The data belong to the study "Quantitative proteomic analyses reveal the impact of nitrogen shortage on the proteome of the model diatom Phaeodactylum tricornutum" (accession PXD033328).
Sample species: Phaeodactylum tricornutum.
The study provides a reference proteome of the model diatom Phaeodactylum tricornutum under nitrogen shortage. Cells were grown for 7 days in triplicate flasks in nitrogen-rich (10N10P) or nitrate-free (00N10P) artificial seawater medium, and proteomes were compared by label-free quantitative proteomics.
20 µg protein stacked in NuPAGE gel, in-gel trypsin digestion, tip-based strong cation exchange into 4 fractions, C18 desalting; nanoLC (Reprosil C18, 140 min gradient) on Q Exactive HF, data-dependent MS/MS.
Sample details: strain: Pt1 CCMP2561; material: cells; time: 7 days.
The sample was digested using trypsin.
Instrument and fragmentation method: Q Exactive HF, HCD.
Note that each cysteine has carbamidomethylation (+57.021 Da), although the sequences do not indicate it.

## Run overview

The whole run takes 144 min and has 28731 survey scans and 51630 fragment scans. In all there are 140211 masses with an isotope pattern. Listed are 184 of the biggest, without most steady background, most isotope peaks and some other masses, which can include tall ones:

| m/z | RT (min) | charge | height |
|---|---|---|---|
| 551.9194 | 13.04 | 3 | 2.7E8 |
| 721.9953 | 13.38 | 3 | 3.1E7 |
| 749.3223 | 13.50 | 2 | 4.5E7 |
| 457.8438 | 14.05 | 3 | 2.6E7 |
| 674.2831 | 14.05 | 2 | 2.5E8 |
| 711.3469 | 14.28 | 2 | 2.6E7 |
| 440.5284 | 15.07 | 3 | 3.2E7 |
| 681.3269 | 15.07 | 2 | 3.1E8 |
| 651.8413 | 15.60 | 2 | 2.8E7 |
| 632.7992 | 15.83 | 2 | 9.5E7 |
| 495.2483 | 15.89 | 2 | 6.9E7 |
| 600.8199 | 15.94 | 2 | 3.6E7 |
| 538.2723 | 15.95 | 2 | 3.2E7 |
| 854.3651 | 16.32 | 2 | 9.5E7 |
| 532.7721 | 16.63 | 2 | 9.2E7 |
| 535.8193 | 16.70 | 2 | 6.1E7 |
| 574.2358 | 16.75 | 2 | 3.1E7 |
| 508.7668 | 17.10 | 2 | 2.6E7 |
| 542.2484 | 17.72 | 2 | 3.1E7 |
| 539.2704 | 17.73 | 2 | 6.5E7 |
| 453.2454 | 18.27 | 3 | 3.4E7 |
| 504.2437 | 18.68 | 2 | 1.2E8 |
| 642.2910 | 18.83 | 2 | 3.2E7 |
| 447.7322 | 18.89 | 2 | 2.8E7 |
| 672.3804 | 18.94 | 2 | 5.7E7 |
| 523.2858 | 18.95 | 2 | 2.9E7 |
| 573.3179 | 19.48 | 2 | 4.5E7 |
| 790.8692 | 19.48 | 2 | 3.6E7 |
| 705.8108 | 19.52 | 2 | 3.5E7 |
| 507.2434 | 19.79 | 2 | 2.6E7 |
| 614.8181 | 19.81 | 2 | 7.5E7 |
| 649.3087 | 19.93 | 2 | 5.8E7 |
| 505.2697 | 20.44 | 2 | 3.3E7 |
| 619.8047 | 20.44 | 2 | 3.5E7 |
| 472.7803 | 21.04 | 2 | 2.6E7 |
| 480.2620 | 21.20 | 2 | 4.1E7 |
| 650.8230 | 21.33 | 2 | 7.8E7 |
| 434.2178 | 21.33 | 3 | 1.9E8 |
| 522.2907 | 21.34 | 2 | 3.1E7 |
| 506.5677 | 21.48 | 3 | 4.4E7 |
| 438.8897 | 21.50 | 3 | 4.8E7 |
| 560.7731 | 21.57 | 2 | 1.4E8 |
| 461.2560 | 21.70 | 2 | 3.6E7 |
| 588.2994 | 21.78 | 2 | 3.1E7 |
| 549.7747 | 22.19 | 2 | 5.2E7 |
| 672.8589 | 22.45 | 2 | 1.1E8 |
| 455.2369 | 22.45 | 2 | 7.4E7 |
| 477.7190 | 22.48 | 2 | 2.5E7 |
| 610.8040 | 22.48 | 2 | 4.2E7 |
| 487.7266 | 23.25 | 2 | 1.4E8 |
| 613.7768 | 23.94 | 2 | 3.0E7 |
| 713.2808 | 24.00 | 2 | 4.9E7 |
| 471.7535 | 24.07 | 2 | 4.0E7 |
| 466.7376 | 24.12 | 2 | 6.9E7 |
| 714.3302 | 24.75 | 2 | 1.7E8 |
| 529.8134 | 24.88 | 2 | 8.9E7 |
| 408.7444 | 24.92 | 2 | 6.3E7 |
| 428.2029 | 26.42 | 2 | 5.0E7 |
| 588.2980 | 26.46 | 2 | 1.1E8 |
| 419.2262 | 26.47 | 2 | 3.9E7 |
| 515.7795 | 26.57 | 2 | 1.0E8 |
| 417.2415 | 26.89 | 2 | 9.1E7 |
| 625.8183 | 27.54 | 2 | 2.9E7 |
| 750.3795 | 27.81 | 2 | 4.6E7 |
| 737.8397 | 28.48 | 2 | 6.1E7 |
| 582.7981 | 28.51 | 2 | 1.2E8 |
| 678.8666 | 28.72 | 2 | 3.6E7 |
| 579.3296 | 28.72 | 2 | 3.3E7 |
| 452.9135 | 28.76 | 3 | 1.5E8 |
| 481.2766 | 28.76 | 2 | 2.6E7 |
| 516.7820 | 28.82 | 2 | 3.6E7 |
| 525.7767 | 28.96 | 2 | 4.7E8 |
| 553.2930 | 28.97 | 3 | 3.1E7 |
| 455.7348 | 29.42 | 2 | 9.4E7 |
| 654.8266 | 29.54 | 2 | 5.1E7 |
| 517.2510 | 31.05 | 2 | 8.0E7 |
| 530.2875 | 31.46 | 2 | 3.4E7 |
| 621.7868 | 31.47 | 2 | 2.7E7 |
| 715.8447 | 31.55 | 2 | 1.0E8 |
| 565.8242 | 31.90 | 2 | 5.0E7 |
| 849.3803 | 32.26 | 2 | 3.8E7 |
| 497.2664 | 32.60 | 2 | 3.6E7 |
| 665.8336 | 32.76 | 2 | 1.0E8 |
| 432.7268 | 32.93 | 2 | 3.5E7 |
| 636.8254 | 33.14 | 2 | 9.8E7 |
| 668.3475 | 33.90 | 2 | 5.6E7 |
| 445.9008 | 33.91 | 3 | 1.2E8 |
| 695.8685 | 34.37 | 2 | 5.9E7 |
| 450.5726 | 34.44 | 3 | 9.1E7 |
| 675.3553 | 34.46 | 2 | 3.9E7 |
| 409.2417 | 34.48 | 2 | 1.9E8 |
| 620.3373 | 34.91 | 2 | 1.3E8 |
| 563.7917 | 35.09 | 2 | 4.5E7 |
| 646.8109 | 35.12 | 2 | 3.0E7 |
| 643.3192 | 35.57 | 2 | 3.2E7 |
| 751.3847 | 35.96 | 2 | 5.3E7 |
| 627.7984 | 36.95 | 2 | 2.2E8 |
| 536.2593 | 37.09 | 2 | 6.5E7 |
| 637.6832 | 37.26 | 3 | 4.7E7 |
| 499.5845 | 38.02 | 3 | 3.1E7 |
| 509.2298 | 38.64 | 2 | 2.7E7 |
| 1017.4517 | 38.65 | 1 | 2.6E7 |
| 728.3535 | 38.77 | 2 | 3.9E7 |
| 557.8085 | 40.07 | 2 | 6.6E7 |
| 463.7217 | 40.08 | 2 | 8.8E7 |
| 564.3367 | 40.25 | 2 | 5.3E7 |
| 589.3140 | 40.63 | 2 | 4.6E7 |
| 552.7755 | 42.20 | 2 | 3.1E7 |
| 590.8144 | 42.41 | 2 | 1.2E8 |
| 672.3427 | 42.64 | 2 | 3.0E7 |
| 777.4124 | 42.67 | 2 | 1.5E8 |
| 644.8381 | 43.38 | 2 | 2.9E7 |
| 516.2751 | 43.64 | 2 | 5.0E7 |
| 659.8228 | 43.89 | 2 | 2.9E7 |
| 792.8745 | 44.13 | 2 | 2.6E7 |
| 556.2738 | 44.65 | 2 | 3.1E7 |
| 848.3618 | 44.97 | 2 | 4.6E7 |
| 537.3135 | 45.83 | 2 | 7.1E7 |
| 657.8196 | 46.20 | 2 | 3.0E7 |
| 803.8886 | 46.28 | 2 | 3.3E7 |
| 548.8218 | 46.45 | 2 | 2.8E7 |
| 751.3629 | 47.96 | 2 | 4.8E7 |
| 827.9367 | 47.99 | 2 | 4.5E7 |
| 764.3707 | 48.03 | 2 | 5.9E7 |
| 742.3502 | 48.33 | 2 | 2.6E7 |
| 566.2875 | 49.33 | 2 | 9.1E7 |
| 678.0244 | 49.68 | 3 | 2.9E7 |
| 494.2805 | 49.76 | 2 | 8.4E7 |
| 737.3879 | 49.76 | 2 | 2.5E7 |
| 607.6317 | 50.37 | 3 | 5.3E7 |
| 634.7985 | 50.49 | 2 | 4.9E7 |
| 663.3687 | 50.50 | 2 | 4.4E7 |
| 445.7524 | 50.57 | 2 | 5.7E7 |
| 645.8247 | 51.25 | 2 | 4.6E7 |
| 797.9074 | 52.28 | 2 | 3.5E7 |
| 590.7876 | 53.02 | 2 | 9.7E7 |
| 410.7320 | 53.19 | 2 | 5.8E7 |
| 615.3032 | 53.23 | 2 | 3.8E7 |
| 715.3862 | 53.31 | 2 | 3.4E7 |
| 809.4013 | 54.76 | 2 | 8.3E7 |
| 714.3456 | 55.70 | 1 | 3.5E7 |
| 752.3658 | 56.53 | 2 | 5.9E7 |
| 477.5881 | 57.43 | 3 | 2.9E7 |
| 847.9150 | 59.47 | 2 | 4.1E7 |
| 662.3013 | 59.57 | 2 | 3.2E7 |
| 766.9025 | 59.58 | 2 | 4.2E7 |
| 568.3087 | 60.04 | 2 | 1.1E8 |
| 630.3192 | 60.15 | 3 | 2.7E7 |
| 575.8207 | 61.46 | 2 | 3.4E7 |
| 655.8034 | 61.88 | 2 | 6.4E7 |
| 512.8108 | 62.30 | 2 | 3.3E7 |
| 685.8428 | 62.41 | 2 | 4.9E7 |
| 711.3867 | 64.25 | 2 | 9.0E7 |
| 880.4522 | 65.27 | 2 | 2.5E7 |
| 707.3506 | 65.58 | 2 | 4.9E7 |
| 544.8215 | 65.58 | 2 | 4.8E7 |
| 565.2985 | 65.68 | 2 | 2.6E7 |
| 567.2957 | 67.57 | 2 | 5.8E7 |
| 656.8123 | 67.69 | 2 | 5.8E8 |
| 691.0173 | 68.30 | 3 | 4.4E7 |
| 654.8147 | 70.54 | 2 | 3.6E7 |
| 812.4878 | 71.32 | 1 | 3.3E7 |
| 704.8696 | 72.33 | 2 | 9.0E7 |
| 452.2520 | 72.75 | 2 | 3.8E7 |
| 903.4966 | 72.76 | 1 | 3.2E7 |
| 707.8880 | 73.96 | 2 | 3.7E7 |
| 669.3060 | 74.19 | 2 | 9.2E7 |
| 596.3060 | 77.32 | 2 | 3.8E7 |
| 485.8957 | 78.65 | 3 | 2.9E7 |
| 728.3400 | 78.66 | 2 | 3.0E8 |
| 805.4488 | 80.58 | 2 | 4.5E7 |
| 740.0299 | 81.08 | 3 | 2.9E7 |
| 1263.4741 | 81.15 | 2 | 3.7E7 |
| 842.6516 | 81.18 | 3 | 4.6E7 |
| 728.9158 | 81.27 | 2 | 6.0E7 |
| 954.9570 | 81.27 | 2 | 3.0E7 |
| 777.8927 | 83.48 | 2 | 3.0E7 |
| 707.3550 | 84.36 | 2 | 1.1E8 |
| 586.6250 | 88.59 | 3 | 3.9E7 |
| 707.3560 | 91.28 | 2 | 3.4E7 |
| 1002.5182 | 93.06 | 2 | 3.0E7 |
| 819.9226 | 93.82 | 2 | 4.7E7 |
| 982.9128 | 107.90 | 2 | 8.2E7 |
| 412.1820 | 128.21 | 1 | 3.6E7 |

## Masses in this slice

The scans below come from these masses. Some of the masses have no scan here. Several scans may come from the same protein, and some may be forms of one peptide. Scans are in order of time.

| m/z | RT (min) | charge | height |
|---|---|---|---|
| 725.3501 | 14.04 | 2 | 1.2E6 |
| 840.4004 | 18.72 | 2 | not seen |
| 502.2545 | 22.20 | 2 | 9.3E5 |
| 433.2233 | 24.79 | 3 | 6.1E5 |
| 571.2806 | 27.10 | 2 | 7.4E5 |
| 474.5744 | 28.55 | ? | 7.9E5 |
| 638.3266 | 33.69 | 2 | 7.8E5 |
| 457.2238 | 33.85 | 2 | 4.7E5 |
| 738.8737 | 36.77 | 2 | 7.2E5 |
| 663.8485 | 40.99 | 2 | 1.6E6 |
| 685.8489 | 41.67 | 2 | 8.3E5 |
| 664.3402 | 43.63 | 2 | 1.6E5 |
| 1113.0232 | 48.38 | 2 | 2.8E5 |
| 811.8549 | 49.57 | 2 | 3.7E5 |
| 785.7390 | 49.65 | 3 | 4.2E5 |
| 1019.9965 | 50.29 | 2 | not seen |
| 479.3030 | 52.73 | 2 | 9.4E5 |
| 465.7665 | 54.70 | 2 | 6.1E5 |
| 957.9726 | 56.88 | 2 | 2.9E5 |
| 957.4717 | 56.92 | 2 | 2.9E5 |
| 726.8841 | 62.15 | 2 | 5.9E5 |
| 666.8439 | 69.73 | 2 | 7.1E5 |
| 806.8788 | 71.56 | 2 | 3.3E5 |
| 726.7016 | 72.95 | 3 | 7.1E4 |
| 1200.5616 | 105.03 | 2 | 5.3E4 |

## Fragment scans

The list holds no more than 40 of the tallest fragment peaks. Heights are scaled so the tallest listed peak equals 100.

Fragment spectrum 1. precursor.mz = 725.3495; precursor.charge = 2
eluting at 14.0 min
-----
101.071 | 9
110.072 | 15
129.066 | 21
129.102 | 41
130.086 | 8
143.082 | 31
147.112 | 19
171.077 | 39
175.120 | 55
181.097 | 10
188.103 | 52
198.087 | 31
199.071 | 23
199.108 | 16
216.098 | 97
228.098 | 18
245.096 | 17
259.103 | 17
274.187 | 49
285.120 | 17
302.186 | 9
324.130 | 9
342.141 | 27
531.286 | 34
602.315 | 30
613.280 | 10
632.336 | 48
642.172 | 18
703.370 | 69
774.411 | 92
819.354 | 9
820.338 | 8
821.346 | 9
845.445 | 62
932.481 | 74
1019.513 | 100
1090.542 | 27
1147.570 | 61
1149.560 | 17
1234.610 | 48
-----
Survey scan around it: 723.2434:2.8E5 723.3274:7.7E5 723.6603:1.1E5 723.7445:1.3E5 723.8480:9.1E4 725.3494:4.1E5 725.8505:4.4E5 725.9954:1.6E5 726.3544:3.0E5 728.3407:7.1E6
Labelled peaks: 175.120 -> y1+; 274.187 -> y2+; 531.286 -> y5+; 632.336 -> y6+; 703.370 -> y7+; 774.411 -> y8+; 845.445 -> y9+; 932.481 -> y10+; 1019.513 -> y11+; 1090.542 -> y12+; 1147.570 -> y13+; 1234.610 -> y14+; 216.098 -> b2+; 198.087 -> b2-H2O+; 199.071 -> b2-NH3+; 285.120 -> b3-H2O+; 342.141 -> b4-H2O+; 188.103 -> a2+; 101.071 -> int. GA-CO; 129.066 -> int. GA; 143.082 -> int. AA
Best match: NTSGASSAAATGAEVR
Conf.: very high
Also possible: none

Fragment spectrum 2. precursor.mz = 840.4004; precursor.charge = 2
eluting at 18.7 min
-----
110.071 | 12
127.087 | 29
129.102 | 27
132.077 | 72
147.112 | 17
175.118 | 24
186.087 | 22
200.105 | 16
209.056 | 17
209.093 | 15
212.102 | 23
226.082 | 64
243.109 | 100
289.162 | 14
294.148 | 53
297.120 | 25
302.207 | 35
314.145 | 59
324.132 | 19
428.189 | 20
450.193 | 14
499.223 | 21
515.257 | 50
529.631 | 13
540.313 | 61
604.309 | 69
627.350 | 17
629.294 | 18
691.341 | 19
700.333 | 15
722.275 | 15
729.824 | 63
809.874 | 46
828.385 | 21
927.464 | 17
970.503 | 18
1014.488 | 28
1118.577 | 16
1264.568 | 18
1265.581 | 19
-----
Labelled peaks: 147.112 -> y1+; 294.148 -> y2+; 604.309 -> y5+; 691.341 -> y6+; 243.109 -> b2+; 314.145 -> b3+; 428.189 -> b4+; 499.223 -> b5+; 129.102 -> y1-H2O+; 540.313 -> y5-CH4SO+; 226.082 -> b2-NH3+; 297.120 -> b3-NH3+
Best match: NQANAFSQQSPNVM[Oxidation]K
Conf.: high
Also possible: none

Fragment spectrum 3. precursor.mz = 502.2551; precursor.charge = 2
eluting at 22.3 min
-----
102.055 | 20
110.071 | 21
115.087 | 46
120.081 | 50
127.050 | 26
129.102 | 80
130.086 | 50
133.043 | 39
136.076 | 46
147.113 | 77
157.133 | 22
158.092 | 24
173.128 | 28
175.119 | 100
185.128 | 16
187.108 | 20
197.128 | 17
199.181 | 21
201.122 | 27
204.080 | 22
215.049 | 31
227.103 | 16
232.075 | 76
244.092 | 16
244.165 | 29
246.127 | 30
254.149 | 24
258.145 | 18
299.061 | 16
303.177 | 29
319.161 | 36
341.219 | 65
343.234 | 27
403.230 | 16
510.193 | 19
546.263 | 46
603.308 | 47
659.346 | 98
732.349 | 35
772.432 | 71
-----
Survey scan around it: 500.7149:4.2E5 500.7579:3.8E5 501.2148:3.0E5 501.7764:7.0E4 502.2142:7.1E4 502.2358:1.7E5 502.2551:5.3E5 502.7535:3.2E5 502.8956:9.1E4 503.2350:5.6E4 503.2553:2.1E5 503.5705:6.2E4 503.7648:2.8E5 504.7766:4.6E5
Labelled peaks: 175.119 -> y1+; 303.177 -> y3+; 546.263 -> y5+; 659.346 -> y6+; 772.432 -> y7+; 232.075 -> b2+; 158.092 -> y1-NH3+; 204.080 -> a2+; 341.219 -> int. ILN; 102.055 -> immonium E; 133.043 -> immonium C(cam)
Best match: ACILNEAGR
Conf.: very high
Also possible: none

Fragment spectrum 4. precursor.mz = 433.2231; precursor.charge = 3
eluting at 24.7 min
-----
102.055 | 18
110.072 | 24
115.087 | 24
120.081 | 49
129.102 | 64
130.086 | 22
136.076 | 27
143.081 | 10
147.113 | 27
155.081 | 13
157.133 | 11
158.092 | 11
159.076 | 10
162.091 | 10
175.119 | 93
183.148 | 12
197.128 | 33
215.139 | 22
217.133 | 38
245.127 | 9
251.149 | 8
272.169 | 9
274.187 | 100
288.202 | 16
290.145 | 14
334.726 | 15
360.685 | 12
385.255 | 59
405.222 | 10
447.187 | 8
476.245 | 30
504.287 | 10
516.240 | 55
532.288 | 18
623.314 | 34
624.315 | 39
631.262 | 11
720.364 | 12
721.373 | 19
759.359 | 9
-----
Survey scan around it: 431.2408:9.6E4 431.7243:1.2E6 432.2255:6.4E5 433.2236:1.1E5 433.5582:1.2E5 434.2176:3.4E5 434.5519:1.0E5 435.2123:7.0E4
Labelled peaks: 175.119 -> y1+; 288.202 -> y2+; 385.255 -> y3+; 158.092 -> y1-NH3+; 532.288 -> b5-H2O+; 102.055 -> a1+; 110.072 -> immonium H
Best match: EALHVM[Oxidation]DTPIR
Conf.: moderate
Also possible: TLDSATSTGIFGK - very low
More than one sequence is compatible with the scan.

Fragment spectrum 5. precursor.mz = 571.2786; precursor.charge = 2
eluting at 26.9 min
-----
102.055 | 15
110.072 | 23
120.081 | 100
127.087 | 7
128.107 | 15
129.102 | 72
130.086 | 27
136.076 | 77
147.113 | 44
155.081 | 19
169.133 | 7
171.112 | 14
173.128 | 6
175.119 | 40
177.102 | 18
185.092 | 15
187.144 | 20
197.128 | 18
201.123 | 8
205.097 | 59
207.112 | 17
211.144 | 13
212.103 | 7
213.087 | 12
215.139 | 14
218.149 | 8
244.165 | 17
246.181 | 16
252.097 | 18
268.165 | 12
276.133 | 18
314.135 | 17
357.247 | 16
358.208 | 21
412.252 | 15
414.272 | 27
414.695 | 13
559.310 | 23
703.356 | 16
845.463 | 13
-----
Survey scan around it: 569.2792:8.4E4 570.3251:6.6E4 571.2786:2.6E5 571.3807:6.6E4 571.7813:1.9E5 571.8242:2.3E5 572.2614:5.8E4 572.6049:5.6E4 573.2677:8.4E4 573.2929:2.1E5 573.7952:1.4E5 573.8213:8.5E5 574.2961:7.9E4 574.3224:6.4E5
Labelled peaks: 147.113 -> y1+; 246.181 -> y2+; 559.310 -> y5+; 703.356 -> y7+; 205.097 -> b2+; 276.133 -> b3+; 129.102 -> y1-H2O+; 130.086 -> y1-NH3+; 177.102 -> a2+; 185.092 -> int. SP; 314.135 -> int. PTD; 120.081 -> immonium F; 136.076 -> immonium Y
Best match: FGAYGSPTDVK
Conf.: very high
Also possible: none

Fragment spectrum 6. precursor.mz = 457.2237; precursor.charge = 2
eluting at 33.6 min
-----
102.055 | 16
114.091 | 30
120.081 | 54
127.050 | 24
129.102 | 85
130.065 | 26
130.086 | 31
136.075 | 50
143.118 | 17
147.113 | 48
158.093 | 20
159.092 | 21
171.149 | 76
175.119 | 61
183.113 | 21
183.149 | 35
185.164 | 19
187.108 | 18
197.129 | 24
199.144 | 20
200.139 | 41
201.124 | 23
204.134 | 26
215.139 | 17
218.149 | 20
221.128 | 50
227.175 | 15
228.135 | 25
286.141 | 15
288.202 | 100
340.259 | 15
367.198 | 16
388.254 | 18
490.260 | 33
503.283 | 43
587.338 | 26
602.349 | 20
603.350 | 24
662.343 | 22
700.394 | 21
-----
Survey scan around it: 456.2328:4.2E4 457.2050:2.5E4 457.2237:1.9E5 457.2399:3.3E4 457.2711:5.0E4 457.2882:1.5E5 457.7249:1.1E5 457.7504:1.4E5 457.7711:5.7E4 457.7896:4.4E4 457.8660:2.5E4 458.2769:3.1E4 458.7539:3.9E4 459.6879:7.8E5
Labelled peaks: 147.113 -> y1+; 204.134 -> y2+; 367.198 -> y3+; 286.141 -> b3+; 129.102 -> y1-H2O+; 130.086 -> y1-NH3+; 187.108 -> y2-NH3+; 120.081 -> immonium F; 136.075 -> immonium Y
Best match: GDLNFYGK
Conf.: very high
Also possible: none

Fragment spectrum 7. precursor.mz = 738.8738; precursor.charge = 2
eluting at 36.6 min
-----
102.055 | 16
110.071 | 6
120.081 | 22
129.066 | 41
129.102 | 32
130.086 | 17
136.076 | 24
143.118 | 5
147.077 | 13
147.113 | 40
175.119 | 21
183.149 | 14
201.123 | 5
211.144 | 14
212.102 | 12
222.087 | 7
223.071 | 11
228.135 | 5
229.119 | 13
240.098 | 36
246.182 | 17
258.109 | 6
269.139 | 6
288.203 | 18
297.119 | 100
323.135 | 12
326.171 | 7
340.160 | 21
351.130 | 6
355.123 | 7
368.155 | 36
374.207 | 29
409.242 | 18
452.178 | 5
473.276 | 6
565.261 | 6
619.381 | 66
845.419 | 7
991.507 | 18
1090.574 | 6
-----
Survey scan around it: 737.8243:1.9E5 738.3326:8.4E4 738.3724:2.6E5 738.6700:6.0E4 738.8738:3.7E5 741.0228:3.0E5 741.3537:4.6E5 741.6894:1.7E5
Labelled peaks: 147.113 -> y1+; 246.182 -> y2+; 409.242 -> y3+; 619.381 -> y5+; 991.507 -> y8+; 1090.574 -> y9+; 258.109 -> b2+; 129.102 -> y1-H2O+; 130.086 -> y1-NH3+; 240.098 -> b2-H2O+; 297.119 -> b3-H2O+; 368.155 -> b4-H2O+; 102.055 -> a1+; 129.066 -> int. GA; 183.149 -> int. PL-CO; 201.123 -> int. VE-CO; 211.144 -> int. PL; 228.135 -> int. GAV; 229.119 -> int. VE; 326.171 -> int. DPL; 374.207 -> int. PLY; 473.276 -> int. PLYV; 136.076 -> immonium Y
Best match: EQGAVEQDPLYVK with an M+1 precursor
Conf.: very high
Also possible: none

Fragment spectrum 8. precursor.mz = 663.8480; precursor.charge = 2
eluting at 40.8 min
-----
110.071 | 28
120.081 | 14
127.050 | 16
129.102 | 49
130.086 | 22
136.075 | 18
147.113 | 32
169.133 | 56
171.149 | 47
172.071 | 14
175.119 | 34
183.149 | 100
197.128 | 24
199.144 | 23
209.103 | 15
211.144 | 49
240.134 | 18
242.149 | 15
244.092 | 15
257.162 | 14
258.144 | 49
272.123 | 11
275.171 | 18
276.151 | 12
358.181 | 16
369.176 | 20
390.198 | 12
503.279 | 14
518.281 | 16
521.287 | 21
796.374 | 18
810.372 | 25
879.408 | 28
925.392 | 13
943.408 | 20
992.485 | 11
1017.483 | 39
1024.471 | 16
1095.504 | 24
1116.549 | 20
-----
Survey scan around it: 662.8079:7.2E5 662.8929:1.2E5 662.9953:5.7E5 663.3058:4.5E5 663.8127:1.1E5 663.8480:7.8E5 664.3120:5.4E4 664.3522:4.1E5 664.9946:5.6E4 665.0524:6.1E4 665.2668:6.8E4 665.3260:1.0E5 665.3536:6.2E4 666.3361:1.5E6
Labelled peaks: 147.113 -> y1+; 275.171 -> y2+; 390.198 -> y3+; 503.279 -> y4+; 1017.483 -> y9+; 1116.549 -> y10+; 211.144 -> b2+; 129.102 -> y1-H2O+; 130.086 -> y1-NH3+; 257.162 -> y2-H2O+; 258.144 -> y2-NH3+; 183.149 -> a2+; 272.123 -> int. VGD; 369.176 -> int. PVGD
Best match: LPVGDVQDLDQK
Conf.: very high
Also possible: none

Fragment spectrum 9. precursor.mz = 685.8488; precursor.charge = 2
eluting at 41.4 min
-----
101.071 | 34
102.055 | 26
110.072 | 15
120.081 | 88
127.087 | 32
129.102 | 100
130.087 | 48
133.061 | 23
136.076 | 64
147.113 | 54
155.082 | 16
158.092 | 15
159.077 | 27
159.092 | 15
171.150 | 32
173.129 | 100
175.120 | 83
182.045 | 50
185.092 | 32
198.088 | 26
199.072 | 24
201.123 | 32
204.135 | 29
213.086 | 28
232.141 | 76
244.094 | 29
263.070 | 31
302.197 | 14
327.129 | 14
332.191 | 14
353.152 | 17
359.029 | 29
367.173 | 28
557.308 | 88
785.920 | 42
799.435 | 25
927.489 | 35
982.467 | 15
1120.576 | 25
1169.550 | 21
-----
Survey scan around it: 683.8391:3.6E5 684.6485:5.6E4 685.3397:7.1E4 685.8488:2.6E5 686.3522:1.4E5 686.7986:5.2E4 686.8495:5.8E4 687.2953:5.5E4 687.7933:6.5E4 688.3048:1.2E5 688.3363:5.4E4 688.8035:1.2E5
Labelled peaks: 175.120 -> y1+; 232.141 -> y2+; 557.308 -> y5+; 799.435 -> y7+; 927.489 -> y9+; 201.123 -> b2+; 158.092 -> y1-NH3+; 173.129 -> a2+; 101.071 -> immonium Q; 102.055 -> immonium E
Best match: SIDQGAEIPLDGR
Conf.: very high
Also possible: none

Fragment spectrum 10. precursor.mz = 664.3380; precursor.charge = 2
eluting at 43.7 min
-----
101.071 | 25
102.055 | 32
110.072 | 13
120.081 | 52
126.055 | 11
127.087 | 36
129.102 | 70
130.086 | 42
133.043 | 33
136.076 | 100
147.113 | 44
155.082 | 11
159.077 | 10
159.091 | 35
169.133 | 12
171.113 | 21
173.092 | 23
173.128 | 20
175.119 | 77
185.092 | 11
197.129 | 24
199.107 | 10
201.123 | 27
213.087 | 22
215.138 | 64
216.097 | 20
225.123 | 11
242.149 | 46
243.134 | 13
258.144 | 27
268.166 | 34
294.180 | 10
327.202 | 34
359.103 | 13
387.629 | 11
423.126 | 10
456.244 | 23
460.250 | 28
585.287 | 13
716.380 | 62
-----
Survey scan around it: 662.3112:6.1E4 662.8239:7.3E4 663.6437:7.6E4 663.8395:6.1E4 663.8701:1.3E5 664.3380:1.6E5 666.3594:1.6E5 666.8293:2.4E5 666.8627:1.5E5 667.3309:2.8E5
Labelled peaks: -
Best match: unidentified

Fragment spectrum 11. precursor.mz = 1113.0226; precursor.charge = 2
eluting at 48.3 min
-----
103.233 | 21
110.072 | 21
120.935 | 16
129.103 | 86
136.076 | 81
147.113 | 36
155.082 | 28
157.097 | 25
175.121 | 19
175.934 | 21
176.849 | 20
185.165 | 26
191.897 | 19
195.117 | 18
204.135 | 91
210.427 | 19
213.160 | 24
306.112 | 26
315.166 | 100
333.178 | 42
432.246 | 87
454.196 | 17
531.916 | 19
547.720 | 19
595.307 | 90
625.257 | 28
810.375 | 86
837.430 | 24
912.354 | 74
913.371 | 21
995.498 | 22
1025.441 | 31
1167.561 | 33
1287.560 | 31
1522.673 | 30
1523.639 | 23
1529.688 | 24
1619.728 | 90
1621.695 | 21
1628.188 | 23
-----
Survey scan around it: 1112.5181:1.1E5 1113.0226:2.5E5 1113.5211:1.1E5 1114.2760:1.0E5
Labelled peaks: 147.113 -> y1+; 204.135 -> y2+; 333.178 -> y3+; 432.246 -> y4+; 595.307 -> y5+; 837.430 -> y7+; 995.498 -> y9+; 1167.561 -> y11+; 1522.673 -> y14+; 1619.728 -> y15+; 810.375 -> y15++; 213.160 -> b2+; 129.103 -> y1-H2O+; 315.166 -> y3-H2O+; 185.165 -> a2+; 157.097 -> int. VG; 306.112 -> int. GTM[Oxidation]; 136.076 -> immonium Y
Best match: LVGTM[Oxidation]SPPEEGDSAEIYVEGK with an M+1 precursor
Conf.: very high
Also possible: none

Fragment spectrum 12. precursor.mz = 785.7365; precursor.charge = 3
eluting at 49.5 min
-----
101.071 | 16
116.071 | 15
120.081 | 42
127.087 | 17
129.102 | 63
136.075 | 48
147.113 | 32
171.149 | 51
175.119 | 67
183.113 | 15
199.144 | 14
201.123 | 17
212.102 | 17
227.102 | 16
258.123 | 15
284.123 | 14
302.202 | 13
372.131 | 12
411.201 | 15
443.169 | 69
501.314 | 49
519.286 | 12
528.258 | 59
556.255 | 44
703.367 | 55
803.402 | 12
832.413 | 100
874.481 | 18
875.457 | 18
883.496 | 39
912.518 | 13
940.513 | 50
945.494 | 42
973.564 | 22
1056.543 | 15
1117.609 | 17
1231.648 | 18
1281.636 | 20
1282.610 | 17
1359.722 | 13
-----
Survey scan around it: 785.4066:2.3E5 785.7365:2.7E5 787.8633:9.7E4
Labelled peaks: 175.119 -> y1+; 501.314 -> y5+; 703.367 -> y7+; 832.413 -> y8+; 945.494 -> y9+; 201.123 -> b2+; 883.496 -> b9+; 940.513 -> b10+; 519.286 -> b11++; 1281.636 -> b13+; 1056.543 -> y10-NH3+; 183.113 -> b2-H2O+; 912.518 -> a10+; 227.102 -> int. PE; 284.123 -> int. GPE; 101.071 -> immonium Q
Best match: ISSRPVATAGPEDQLESDAALAR with an M+1 precursor
Conf.: high
Also possible: none

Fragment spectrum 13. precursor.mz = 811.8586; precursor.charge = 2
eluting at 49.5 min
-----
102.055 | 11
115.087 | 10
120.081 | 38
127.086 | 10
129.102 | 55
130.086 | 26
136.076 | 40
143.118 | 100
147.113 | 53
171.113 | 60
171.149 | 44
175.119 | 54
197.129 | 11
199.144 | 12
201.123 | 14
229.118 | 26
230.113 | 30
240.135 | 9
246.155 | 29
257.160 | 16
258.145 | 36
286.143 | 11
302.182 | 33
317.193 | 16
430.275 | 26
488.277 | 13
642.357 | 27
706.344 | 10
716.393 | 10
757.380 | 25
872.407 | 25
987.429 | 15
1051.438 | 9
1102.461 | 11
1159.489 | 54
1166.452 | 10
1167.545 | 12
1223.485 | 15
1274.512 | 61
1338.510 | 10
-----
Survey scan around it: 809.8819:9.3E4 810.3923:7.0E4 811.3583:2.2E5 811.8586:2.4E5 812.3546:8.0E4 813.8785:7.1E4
Labelled peaks: 175.119 -> y1+; 246.155 -> y2+; 317.193 -> y3+; 430.275 -> y4+; 706.344 -> y6+; 1051.438 -> y9+; 1166.452 -> y10+; 1223.485 -> y11+; 1338.510 -> y12+; 171.113 -> b2+; 642.357 -> y6-CH4SO+; 757.380 -> y7-CH4SO+; 872.407 -> y8-CH4SO+; 1102.461 -> y10-CH4SO+; 1159.489 -> y11-CH4SO+; 1274.512 -> y12-CH4SO+; 143.118 -> a2+; 102.055 -> immonium E
Best match: GLLDGDDDDM[Oxidation]ELAAR with an M+1 precursor
Conf.: very high
Also possible: none

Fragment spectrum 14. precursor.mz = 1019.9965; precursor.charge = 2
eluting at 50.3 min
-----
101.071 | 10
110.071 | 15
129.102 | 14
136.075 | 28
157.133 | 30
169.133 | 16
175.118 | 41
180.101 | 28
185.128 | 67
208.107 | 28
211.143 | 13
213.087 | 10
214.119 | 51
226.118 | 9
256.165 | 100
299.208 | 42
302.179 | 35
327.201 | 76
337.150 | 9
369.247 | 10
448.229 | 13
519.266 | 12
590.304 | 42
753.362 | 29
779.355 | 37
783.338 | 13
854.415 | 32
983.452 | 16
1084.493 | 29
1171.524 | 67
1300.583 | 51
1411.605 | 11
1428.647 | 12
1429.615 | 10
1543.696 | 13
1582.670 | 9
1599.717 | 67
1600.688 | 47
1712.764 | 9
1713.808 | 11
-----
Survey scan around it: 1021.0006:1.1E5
Labelled peaks: 175.118 -> y1+; 448.229 -> y3+; 519.266 -> y4+; 590.304 -> y5+; 753.362 -> y6+; 854.415 -> y7+; 983.452 -> y8+; 1084.493 -> y9+; 1171.524 -> y10+; 1300.583 -> y11+; 1428.647 -> y12+; 1599.717 -> y14+; 1712.764 -> y15+; 185.128 -> b2+; 256.165 -> b3+; 327.201 -> b4+; 1411.605 -> y12-NH3+; 1582.670 -> y14-NH3+; 157.133 -> a2+; 299.208 -> a4+; 214.119 -> int. AAA; 101.071 -> immonium Q; 136.075 -> immonium Y
Best match: IAAALGNQESTETYAACIR
Conf.: very high
Also possible: none

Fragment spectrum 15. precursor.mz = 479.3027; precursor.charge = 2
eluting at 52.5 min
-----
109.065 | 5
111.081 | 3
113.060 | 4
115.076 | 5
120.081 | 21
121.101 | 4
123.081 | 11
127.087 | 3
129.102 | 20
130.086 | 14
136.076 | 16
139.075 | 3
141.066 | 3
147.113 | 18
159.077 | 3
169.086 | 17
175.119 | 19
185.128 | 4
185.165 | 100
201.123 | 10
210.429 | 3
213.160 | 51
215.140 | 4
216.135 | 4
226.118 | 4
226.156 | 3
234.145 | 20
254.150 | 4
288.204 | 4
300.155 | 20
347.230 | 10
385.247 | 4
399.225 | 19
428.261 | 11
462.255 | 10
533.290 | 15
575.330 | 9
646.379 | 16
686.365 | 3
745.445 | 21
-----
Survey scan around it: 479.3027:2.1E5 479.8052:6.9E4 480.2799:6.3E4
Labelled peaks: 147.113 -> y1+; 234.145 -> y2+; 347.230 -> y3+; 462.255 -> y4+; 533.290 -> y5+; 646.379 -> y6+; 745.445 -> y7+; 213.160 -> b2+; 129.102 -> y1-H2O+; 130.086 -> y1-NH3+; 216.135 -> y2-H2O+; 185.165 -> a2+; 185.128 -> int. LA; 201.123 -> int. IS; 300.155 -> int. LAD; 399.225 -> int. VLAD
Best match: VIVLADISK
Conf.: very high
Also possible: none

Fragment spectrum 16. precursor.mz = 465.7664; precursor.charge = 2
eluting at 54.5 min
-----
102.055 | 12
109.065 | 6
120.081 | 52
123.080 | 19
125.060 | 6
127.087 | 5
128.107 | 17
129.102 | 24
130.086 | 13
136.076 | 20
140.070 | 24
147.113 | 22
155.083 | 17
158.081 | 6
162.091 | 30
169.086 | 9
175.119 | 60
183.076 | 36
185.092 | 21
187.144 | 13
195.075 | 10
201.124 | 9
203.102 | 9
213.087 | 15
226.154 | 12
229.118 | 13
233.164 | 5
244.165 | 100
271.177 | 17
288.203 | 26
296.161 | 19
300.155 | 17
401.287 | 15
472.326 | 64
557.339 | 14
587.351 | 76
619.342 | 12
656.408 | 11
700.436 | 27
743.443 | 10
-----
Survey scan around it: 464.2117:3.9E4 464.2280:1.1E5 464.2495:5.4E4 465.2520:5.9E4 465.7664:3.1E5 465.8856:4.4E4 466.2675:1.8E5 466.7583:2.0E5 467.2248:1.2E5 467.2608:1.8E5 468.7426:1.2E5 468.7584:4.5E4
Labelled peaks: 175.119 -> y1+; 288.203 -> y2+; 401.287 -> y3+; 472.326 -> y4+; 587.351 -> y5+; 700.436 -> y6+; 271.177 -> y2-NH3+; 213.087 -> b2-H2O+; 102.055 -> a1+; 203.102 -> a2+; 300.155 -> int. LDA
Best match: ETLDAILR
Conf.: very high
Also possible: none

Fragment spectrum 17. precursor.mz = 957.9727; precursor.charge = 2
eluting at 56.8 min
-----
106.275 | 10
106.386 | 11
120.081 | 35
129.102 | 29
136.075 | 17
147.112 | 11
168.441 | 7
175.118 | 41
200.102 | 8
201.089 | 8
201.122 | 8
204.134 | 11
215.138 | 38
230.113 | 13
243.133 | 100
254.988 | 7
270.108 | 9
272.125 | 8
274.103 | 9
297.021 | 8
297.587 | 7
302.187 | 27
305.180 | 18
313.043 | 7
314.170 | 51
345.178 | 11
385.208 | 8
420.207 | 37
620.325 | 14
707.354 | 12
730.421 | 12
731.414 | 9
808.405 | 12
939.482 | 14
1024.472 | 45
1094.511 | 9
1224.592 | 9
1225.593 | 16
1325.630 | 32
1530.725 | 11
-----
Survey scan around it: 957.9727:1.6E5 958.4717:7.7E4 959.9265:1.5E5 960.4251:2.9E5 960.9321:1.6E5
Labelled peaks: 147.112 -> y1+; 204.134 -> y2+; 305.180 -> y3+; 420.207 -> y4+; 620.325 -> y6+; 707.354 -> y7+; 808.405 -> y8+; 1024.472 -> y10+; 1224.592 -> y12+; 1325.630 -> y13+; 243.133 -> b2+; 314.170 -> b3+; 385.208 -> b4+; 129.102 -> y1-H2O+; 215.138 -> a2+; 200.102 -> int. AAG; 201.122 -> int. SL; 272.125 -> int. EAA; 274.103 -> int. DTG; 120.081 -> immonium F; 1225.593 -> y12+ isotope
Best match: LEAAGFTSLSETSTVDTGK with an M+1 precursor
Conf.: very high
Also possible: none

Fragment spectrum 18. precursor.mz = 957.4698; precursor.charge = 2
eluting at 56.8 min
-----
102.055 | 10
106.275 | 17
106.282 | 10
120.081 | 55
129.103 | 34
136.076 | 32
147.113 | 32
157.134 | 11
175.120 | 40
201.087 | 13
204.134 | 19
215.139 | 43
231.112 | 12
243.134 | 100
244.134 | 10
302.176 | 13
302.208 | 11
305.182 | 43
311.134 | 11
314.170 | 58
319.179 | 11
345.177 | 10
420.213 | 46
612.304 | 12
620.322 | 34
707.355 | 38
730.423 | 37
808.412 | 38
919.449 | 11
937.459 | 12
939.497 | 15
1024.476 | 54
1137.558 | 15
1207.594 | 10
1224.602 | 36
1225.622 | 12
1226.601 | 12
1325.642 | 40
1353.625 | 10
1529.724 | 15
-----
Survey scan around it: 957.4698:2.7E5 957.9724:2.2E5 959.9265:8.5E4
Labelled peaks: 147.113 -> y1+; 204.134 -> y2+; 305.182 -> y3+; 420.213 -> y4+; 620.322 -> y6+; 707.355 -> y7+; 808.412 -> y8+; 937.459 -> y9+; 1024.476 -> y10+; 1137.558 -> y11+; 1224.602 -> y12+; 1325.642 -> y13+; 1529.724 -> y15+; 243.134 -> b2+; 314.170 -> b3+; 1207.594 -> b12+; 129.103 -> y1-H2O+; 919.449 -> y9-H2O+; 215.139 -> a2+; 201.087 -> int. EA; 102.055 -> immonium E; 120.081 -> immonium F
Best match: LEAAGFTSLSETSTVDTGK
Conf.: very high
Also possible: none

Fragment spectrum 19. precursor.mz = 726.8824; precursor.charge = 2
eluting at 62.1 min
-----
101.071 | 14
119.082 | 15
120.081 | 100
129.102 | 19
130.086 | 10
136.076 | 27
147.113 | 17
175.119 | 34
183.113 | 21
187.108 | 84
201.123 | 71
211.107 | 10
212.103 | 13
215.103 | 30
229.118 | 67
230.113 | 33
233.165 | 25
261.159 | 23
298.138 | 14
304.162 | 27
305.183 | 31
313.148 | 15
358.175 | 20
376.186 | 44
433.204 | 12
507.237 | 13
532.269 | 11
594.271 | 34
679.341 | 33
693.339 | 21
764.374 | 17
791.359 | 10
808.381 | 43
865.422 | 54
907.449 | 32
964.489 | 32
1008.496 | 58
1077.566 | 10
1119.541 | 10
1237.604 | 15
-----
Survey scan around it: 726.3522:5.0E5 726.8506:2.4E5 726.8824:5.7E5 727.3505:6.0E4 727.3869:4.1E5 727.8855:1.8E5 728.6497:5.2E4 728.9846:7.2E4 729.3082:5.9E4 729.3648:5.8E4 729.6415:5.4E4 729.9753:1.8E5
Labelled peaks: 147.113 -> y1+; 305.183 -> y3+; 507.237 -> y5+; 594.271 -> y6+; 693.339 -> y7+; 764.374 -> y8+; 865.422 -> y9+; 964.489 -> y10+; 1077.566 -> y11+; 229.118 -> b2+; 376.186 -> b3+; 129.102 -> y1-H2O+; 130.086 -> y1-NH3+; 211.107 -> b2-H2O+; 358.175 -> b3-H2O+; 201.123 -> a2+; 187.108 -> int. VS; 233.165 -> int. FL-CO; 261.159 -> int. FL; 120.081 -> immonium F
Best match: EVFLVTAVSSDGTK
Conf.: very high
Also possible: none
Likely interfering peptide: DVTQTVEFVEER [z=2] - 175.119 -> y1+; 215.103 -> b2+; 304.162 -> y2+; 433.204 -> y3+; 532.269 -> y4+; 679.341 -> y5+; 808.381 -> y6+; 907.449 -> y7+; 1008.496 -> y8+; 1237.604 -> y10+

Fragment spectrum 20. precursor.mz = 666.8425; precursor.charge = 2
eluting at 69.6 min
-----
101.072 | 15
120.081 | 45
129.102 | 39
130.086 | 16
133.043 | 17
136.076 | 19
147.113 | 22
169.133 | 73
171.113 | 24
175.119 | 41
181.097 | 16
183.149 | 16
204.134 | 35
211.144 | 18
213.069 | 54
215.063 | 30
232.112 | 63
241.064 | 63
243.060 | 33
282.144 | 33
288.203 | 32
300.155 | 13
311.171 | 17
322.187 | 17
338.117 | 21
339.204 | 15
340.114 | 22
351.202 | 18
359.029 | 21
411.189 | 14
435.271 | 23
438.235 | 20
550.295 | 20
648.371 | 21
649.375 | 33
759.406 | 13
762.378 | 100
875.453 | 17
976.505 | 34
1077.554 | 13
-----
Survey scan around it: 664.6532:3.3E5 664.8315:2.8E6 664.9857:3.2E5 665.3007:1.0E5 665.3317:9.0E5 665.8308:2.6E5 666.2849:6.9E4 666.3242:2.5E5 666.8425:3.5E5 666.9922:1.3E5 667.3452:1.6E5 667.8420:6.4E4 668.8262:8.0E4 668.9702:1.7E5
Labelled peaks: 175.119 -> y1+; 288.203 -> y2+; 435.271 -> y3+; 550.295 -> y4+; 762.378 -> y6+; 875.453 -> y7+; 438.235 -> y7++; 976.505 -> y8+; 1077.554 -> y9+; 282.144 -> int. TPT-H2O; 300.155 -> int. TPT; 120.081 -> immonium F
Best match: GTPTTLPDDFLR
Conf.: very high
Also possible: none

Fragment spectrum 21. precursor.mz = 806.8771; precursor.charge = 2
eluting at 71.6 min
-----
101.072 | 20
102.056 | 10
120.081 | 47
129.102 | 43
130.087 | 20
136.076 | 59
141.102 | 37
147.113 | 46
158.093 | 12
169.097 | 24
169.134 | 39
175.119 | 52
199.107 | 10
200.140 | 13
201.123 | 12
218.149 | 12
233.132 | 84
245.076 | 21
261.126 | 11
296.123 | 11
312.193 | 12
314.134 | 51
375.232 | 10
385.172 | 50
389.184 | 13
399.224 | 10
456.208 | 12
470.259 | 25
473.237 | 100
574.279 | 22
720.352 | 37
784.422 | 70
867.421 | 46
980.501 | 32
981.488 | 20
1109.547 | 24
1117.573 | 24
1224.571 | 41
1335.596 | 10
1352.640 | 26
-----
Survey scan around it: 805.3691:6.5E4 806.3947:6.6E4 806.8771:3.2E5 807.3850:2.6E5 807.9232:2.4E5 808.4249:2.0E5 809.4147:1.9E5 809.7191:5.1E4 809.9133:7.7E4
Labelled peaks: 175.119 -> y1+; 375.232 -> y3+; 720.352 -> y6+; 867.421 -> y7+; 980.501 -> y8+; 1109.547 -> y9+; 1224.571 -> y10+; 1352.640 -> y11+; 261.126 -> b2+; 389.184 -> b3+; 158.093 -> y1-NH3+; 1335.596 -> y11-NH3+; 233.132 -> a2+; 101.072 -> immonium Q; 102.056 -> immonium E; 120.081 -> immonium F
Best match: M[Oxidation]LQDELFSEELSR
Conf.: very high
Also possible: none

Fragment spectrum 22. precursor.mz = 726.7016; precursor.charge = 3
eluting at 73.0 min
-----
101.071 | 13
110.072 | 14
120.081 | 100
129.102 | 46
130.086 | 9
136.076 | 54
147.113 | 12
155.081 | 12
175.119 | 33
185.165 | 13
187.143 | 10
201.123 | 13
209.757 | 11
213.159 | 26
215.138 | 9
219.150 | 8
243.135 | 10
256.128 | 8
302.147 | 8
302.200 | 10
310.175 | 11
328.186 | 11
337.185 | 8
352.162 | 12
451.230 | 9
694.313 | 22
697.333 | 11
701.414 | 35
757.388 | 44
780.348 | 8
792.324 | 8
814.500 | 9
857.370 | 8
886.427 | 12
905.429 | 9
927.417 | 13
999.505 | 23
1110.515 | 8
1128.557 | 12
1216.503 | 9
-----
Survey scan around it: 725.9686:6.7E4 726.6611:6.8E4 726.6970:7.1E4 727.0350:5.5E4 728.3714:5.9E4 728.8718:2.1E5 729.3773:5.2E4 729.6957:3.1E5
Labelled peaks: 147.113 -> y1+; 701.414 -> y7+; 814.500 -> y8+; 352.162 -> b3+; 451.230 -> b4+; 694.313 -> b6+; 857.370 -> b7+; 1216.503 -> b11+; 129.102 -> y1-H2O+; 130.086 -> y1-NH3+; 215.138 -> y4-NH3++; 155.081 -> int. GP; 185.165 -> int. VL-CO; 201.123 -> int. TV; 213.159 -> int. VL; 256.128 -> int. GPT; 110.072 -> immonium H; 120.081 -> immonium F; 136.076 -> immonium Y
Best match: DVHVNEYSTGNFLGPTVLSK with an M+1 precursor
Conf.: high
Also possible: none

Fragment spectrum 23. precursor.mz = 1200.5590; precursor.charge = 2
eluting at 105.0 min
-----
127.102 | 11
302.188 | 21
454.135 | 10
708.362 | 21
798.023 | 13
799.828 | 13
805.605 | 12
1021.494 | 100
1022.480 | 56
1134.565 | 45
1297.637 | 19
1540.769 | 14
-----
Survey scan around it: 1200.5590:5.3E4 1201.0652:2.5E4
Labelled peaks: 708.362 -> y6+; 1021.494 -> y9+; 1134.565 -> y10+; 1297.637 -> y11+
Best match: M[Oxidation]VQGDQWELYIPSELAYGER
Conf.: low
Also possible: none

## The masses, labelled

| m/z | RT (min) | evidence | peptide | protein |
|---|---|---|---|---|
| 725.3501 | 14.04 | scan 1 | NTSGASSAAATGAEVR | CUE domain-containing protein (A0A8J9RYQ3) |
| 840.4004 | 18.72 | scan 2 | NQANAFSQQSPNVM[Oxidation]K | CUE domain-containing protein (A0A8J9RYQ3) |
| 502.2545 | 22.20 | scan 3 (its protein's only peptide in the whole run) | ACILNEAGR | Acylphosphatase-like domain-containing protein (B7FW44) (rests on one peptide) |
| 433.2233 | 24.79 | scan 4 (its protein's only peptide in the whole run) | EALHVM[Oxidation]DTPIR (uncertain) | Carboxypeptidase (B7G947), if the peptide is right (rests on one peptide) |
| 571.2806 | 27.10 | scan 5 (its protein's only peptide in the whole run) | FGAYGSPTDVK | PsbP C-terminal domain-containing protein (A0A8J9XAR1) (rests on one peptide) |
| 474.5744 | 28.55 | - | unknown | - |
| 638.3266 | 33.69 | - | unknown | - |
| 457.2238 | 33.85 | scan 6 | GDLNFYGK | methylmalonate-semialdehyde dehydrogenase (CoA acylating) (A0A8J9S4K0) |
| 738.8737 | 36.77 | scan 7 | EQGAVEQDPLYVK with an M+1 precursor | Flavin reductase like domain-containing protein (A0A8J9S547) |
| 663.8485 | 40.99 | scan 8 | LPVGDVQDLDQK | Flavin reductase like domain-containing protein (A0A8J9S547) |
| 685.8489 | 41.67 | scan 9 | SIDQGAEIPLDGR | methylmalonate-semialdehyde dehydrogenase (CoA acylating) (A0A8J9S4K0) |
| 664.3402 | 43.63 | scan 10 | unknown | - |
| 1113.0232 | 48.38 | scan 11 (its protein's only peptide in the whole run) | LVGTM[Oxidation]SPPEEGDSAEIYVEGK with an M+1 precursor | Acylphosphatase-like domain-containing protein (B7FW44) (rests on one peptide) |
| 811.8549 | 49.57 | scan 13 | GLLDGDDDDM[Oxidation]ELAAR with an M+1 precursor | CUE domain-containing protein (A0A8J9RYQ3) |
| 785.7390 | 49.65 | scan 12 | ISSRPVATAGPEDQLESDAALAR with an M+1 precursor | CUE domain-containing protein (A0A8J9RYQ3) |
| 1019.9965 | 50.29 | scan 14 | IAAALGNQESTETYAACIR | aspartyl aminopeptidase (B7G0S9) |
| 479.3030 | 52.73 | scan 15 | VIVLADISK | Flavin reductase like domain-containing protein (A0A8J9S547) |
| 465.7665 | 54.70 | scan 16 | ETLDAILR | CUE domain-containing protein (A0A8J9RYQ3) |
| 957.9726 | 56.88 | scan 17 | LEAAGFTSLSETSTVDTGK with an M+1 precursor | aspartyl aminopeptidase (B7G0S9) |
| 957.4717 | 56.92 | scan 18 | LEAAGFTSLSETSTVDTGK | aspartyl aminopeptidase (B7G0S9) |
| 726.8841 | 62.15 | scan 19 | EVFLVTAVSSDGTK | Flavin reductase like domain-containing protein (A0A8J9S547) |
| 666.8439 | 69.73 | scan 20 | GTPTTLPDDFLR | CUE domain-containing protein (A0A8J9RYQ3) |
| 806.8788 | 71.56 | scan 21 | M[Oxidation]LQDELFSEELSR | CUE domain-containing protein (A0A8J9RYQ3) |
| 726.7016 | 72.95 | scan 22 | DVHVNEYSTGNFLGPTVLSK with an M+1 precursor | methylmalonate-semialdehyde dehydrogenase (CoA acylating) (A0A8J9S4K0) |
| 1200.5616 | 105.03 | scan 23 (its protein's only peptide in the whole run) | M[Oxidation]VQGDQWELYIPSELAYGER (uncertain) | peptidylprolyl isomerase (A0A8J9S8U2), if the peptide is right (rests on one peptide) |

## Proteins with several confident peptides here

- Scans 1, 2, 12, 13, 16, 20 and 21: 7 peptides of CUE domain-containing protein (PTTT1_LOCUS3880, A0A8J9RYQ3). These scans cover residues 23-30, 108-155, 185-199 and 230-260 of its 263 residues.
- Scans 3 and 11: 2 peptides of Acylphosphatase-like domain-containing protein (PHATRDRAFT_44922, B7FW44). These scans cover residues 85-93 and 97-117 of its 161 residues.
- Scans 6, 9 and 22: 3 peptides of methylmalonate-semialdehyde dehydrogenase (CoA acylating) (PTTT1_LOCUS16600, A0A8J9S4K0). These scans cover residues 377-409 and 496-503 of its 537 residues.
- Scans 7, 8, 15 and 19: 4 peptides of Flavin reductase like domain-containing protein (PTTT1_LOCUS22823, A0A8J9S547). These scans cover residues 68-81, 183-204 and 210-221 of its 239 residues.
- Scans 14, 17 and 18: 2 peptides of aspartyl aminopeptidase (PHATRDRAFT_20708, B7G0S9). These scans cover residues 71-89 and 354-372 of its 475 residues.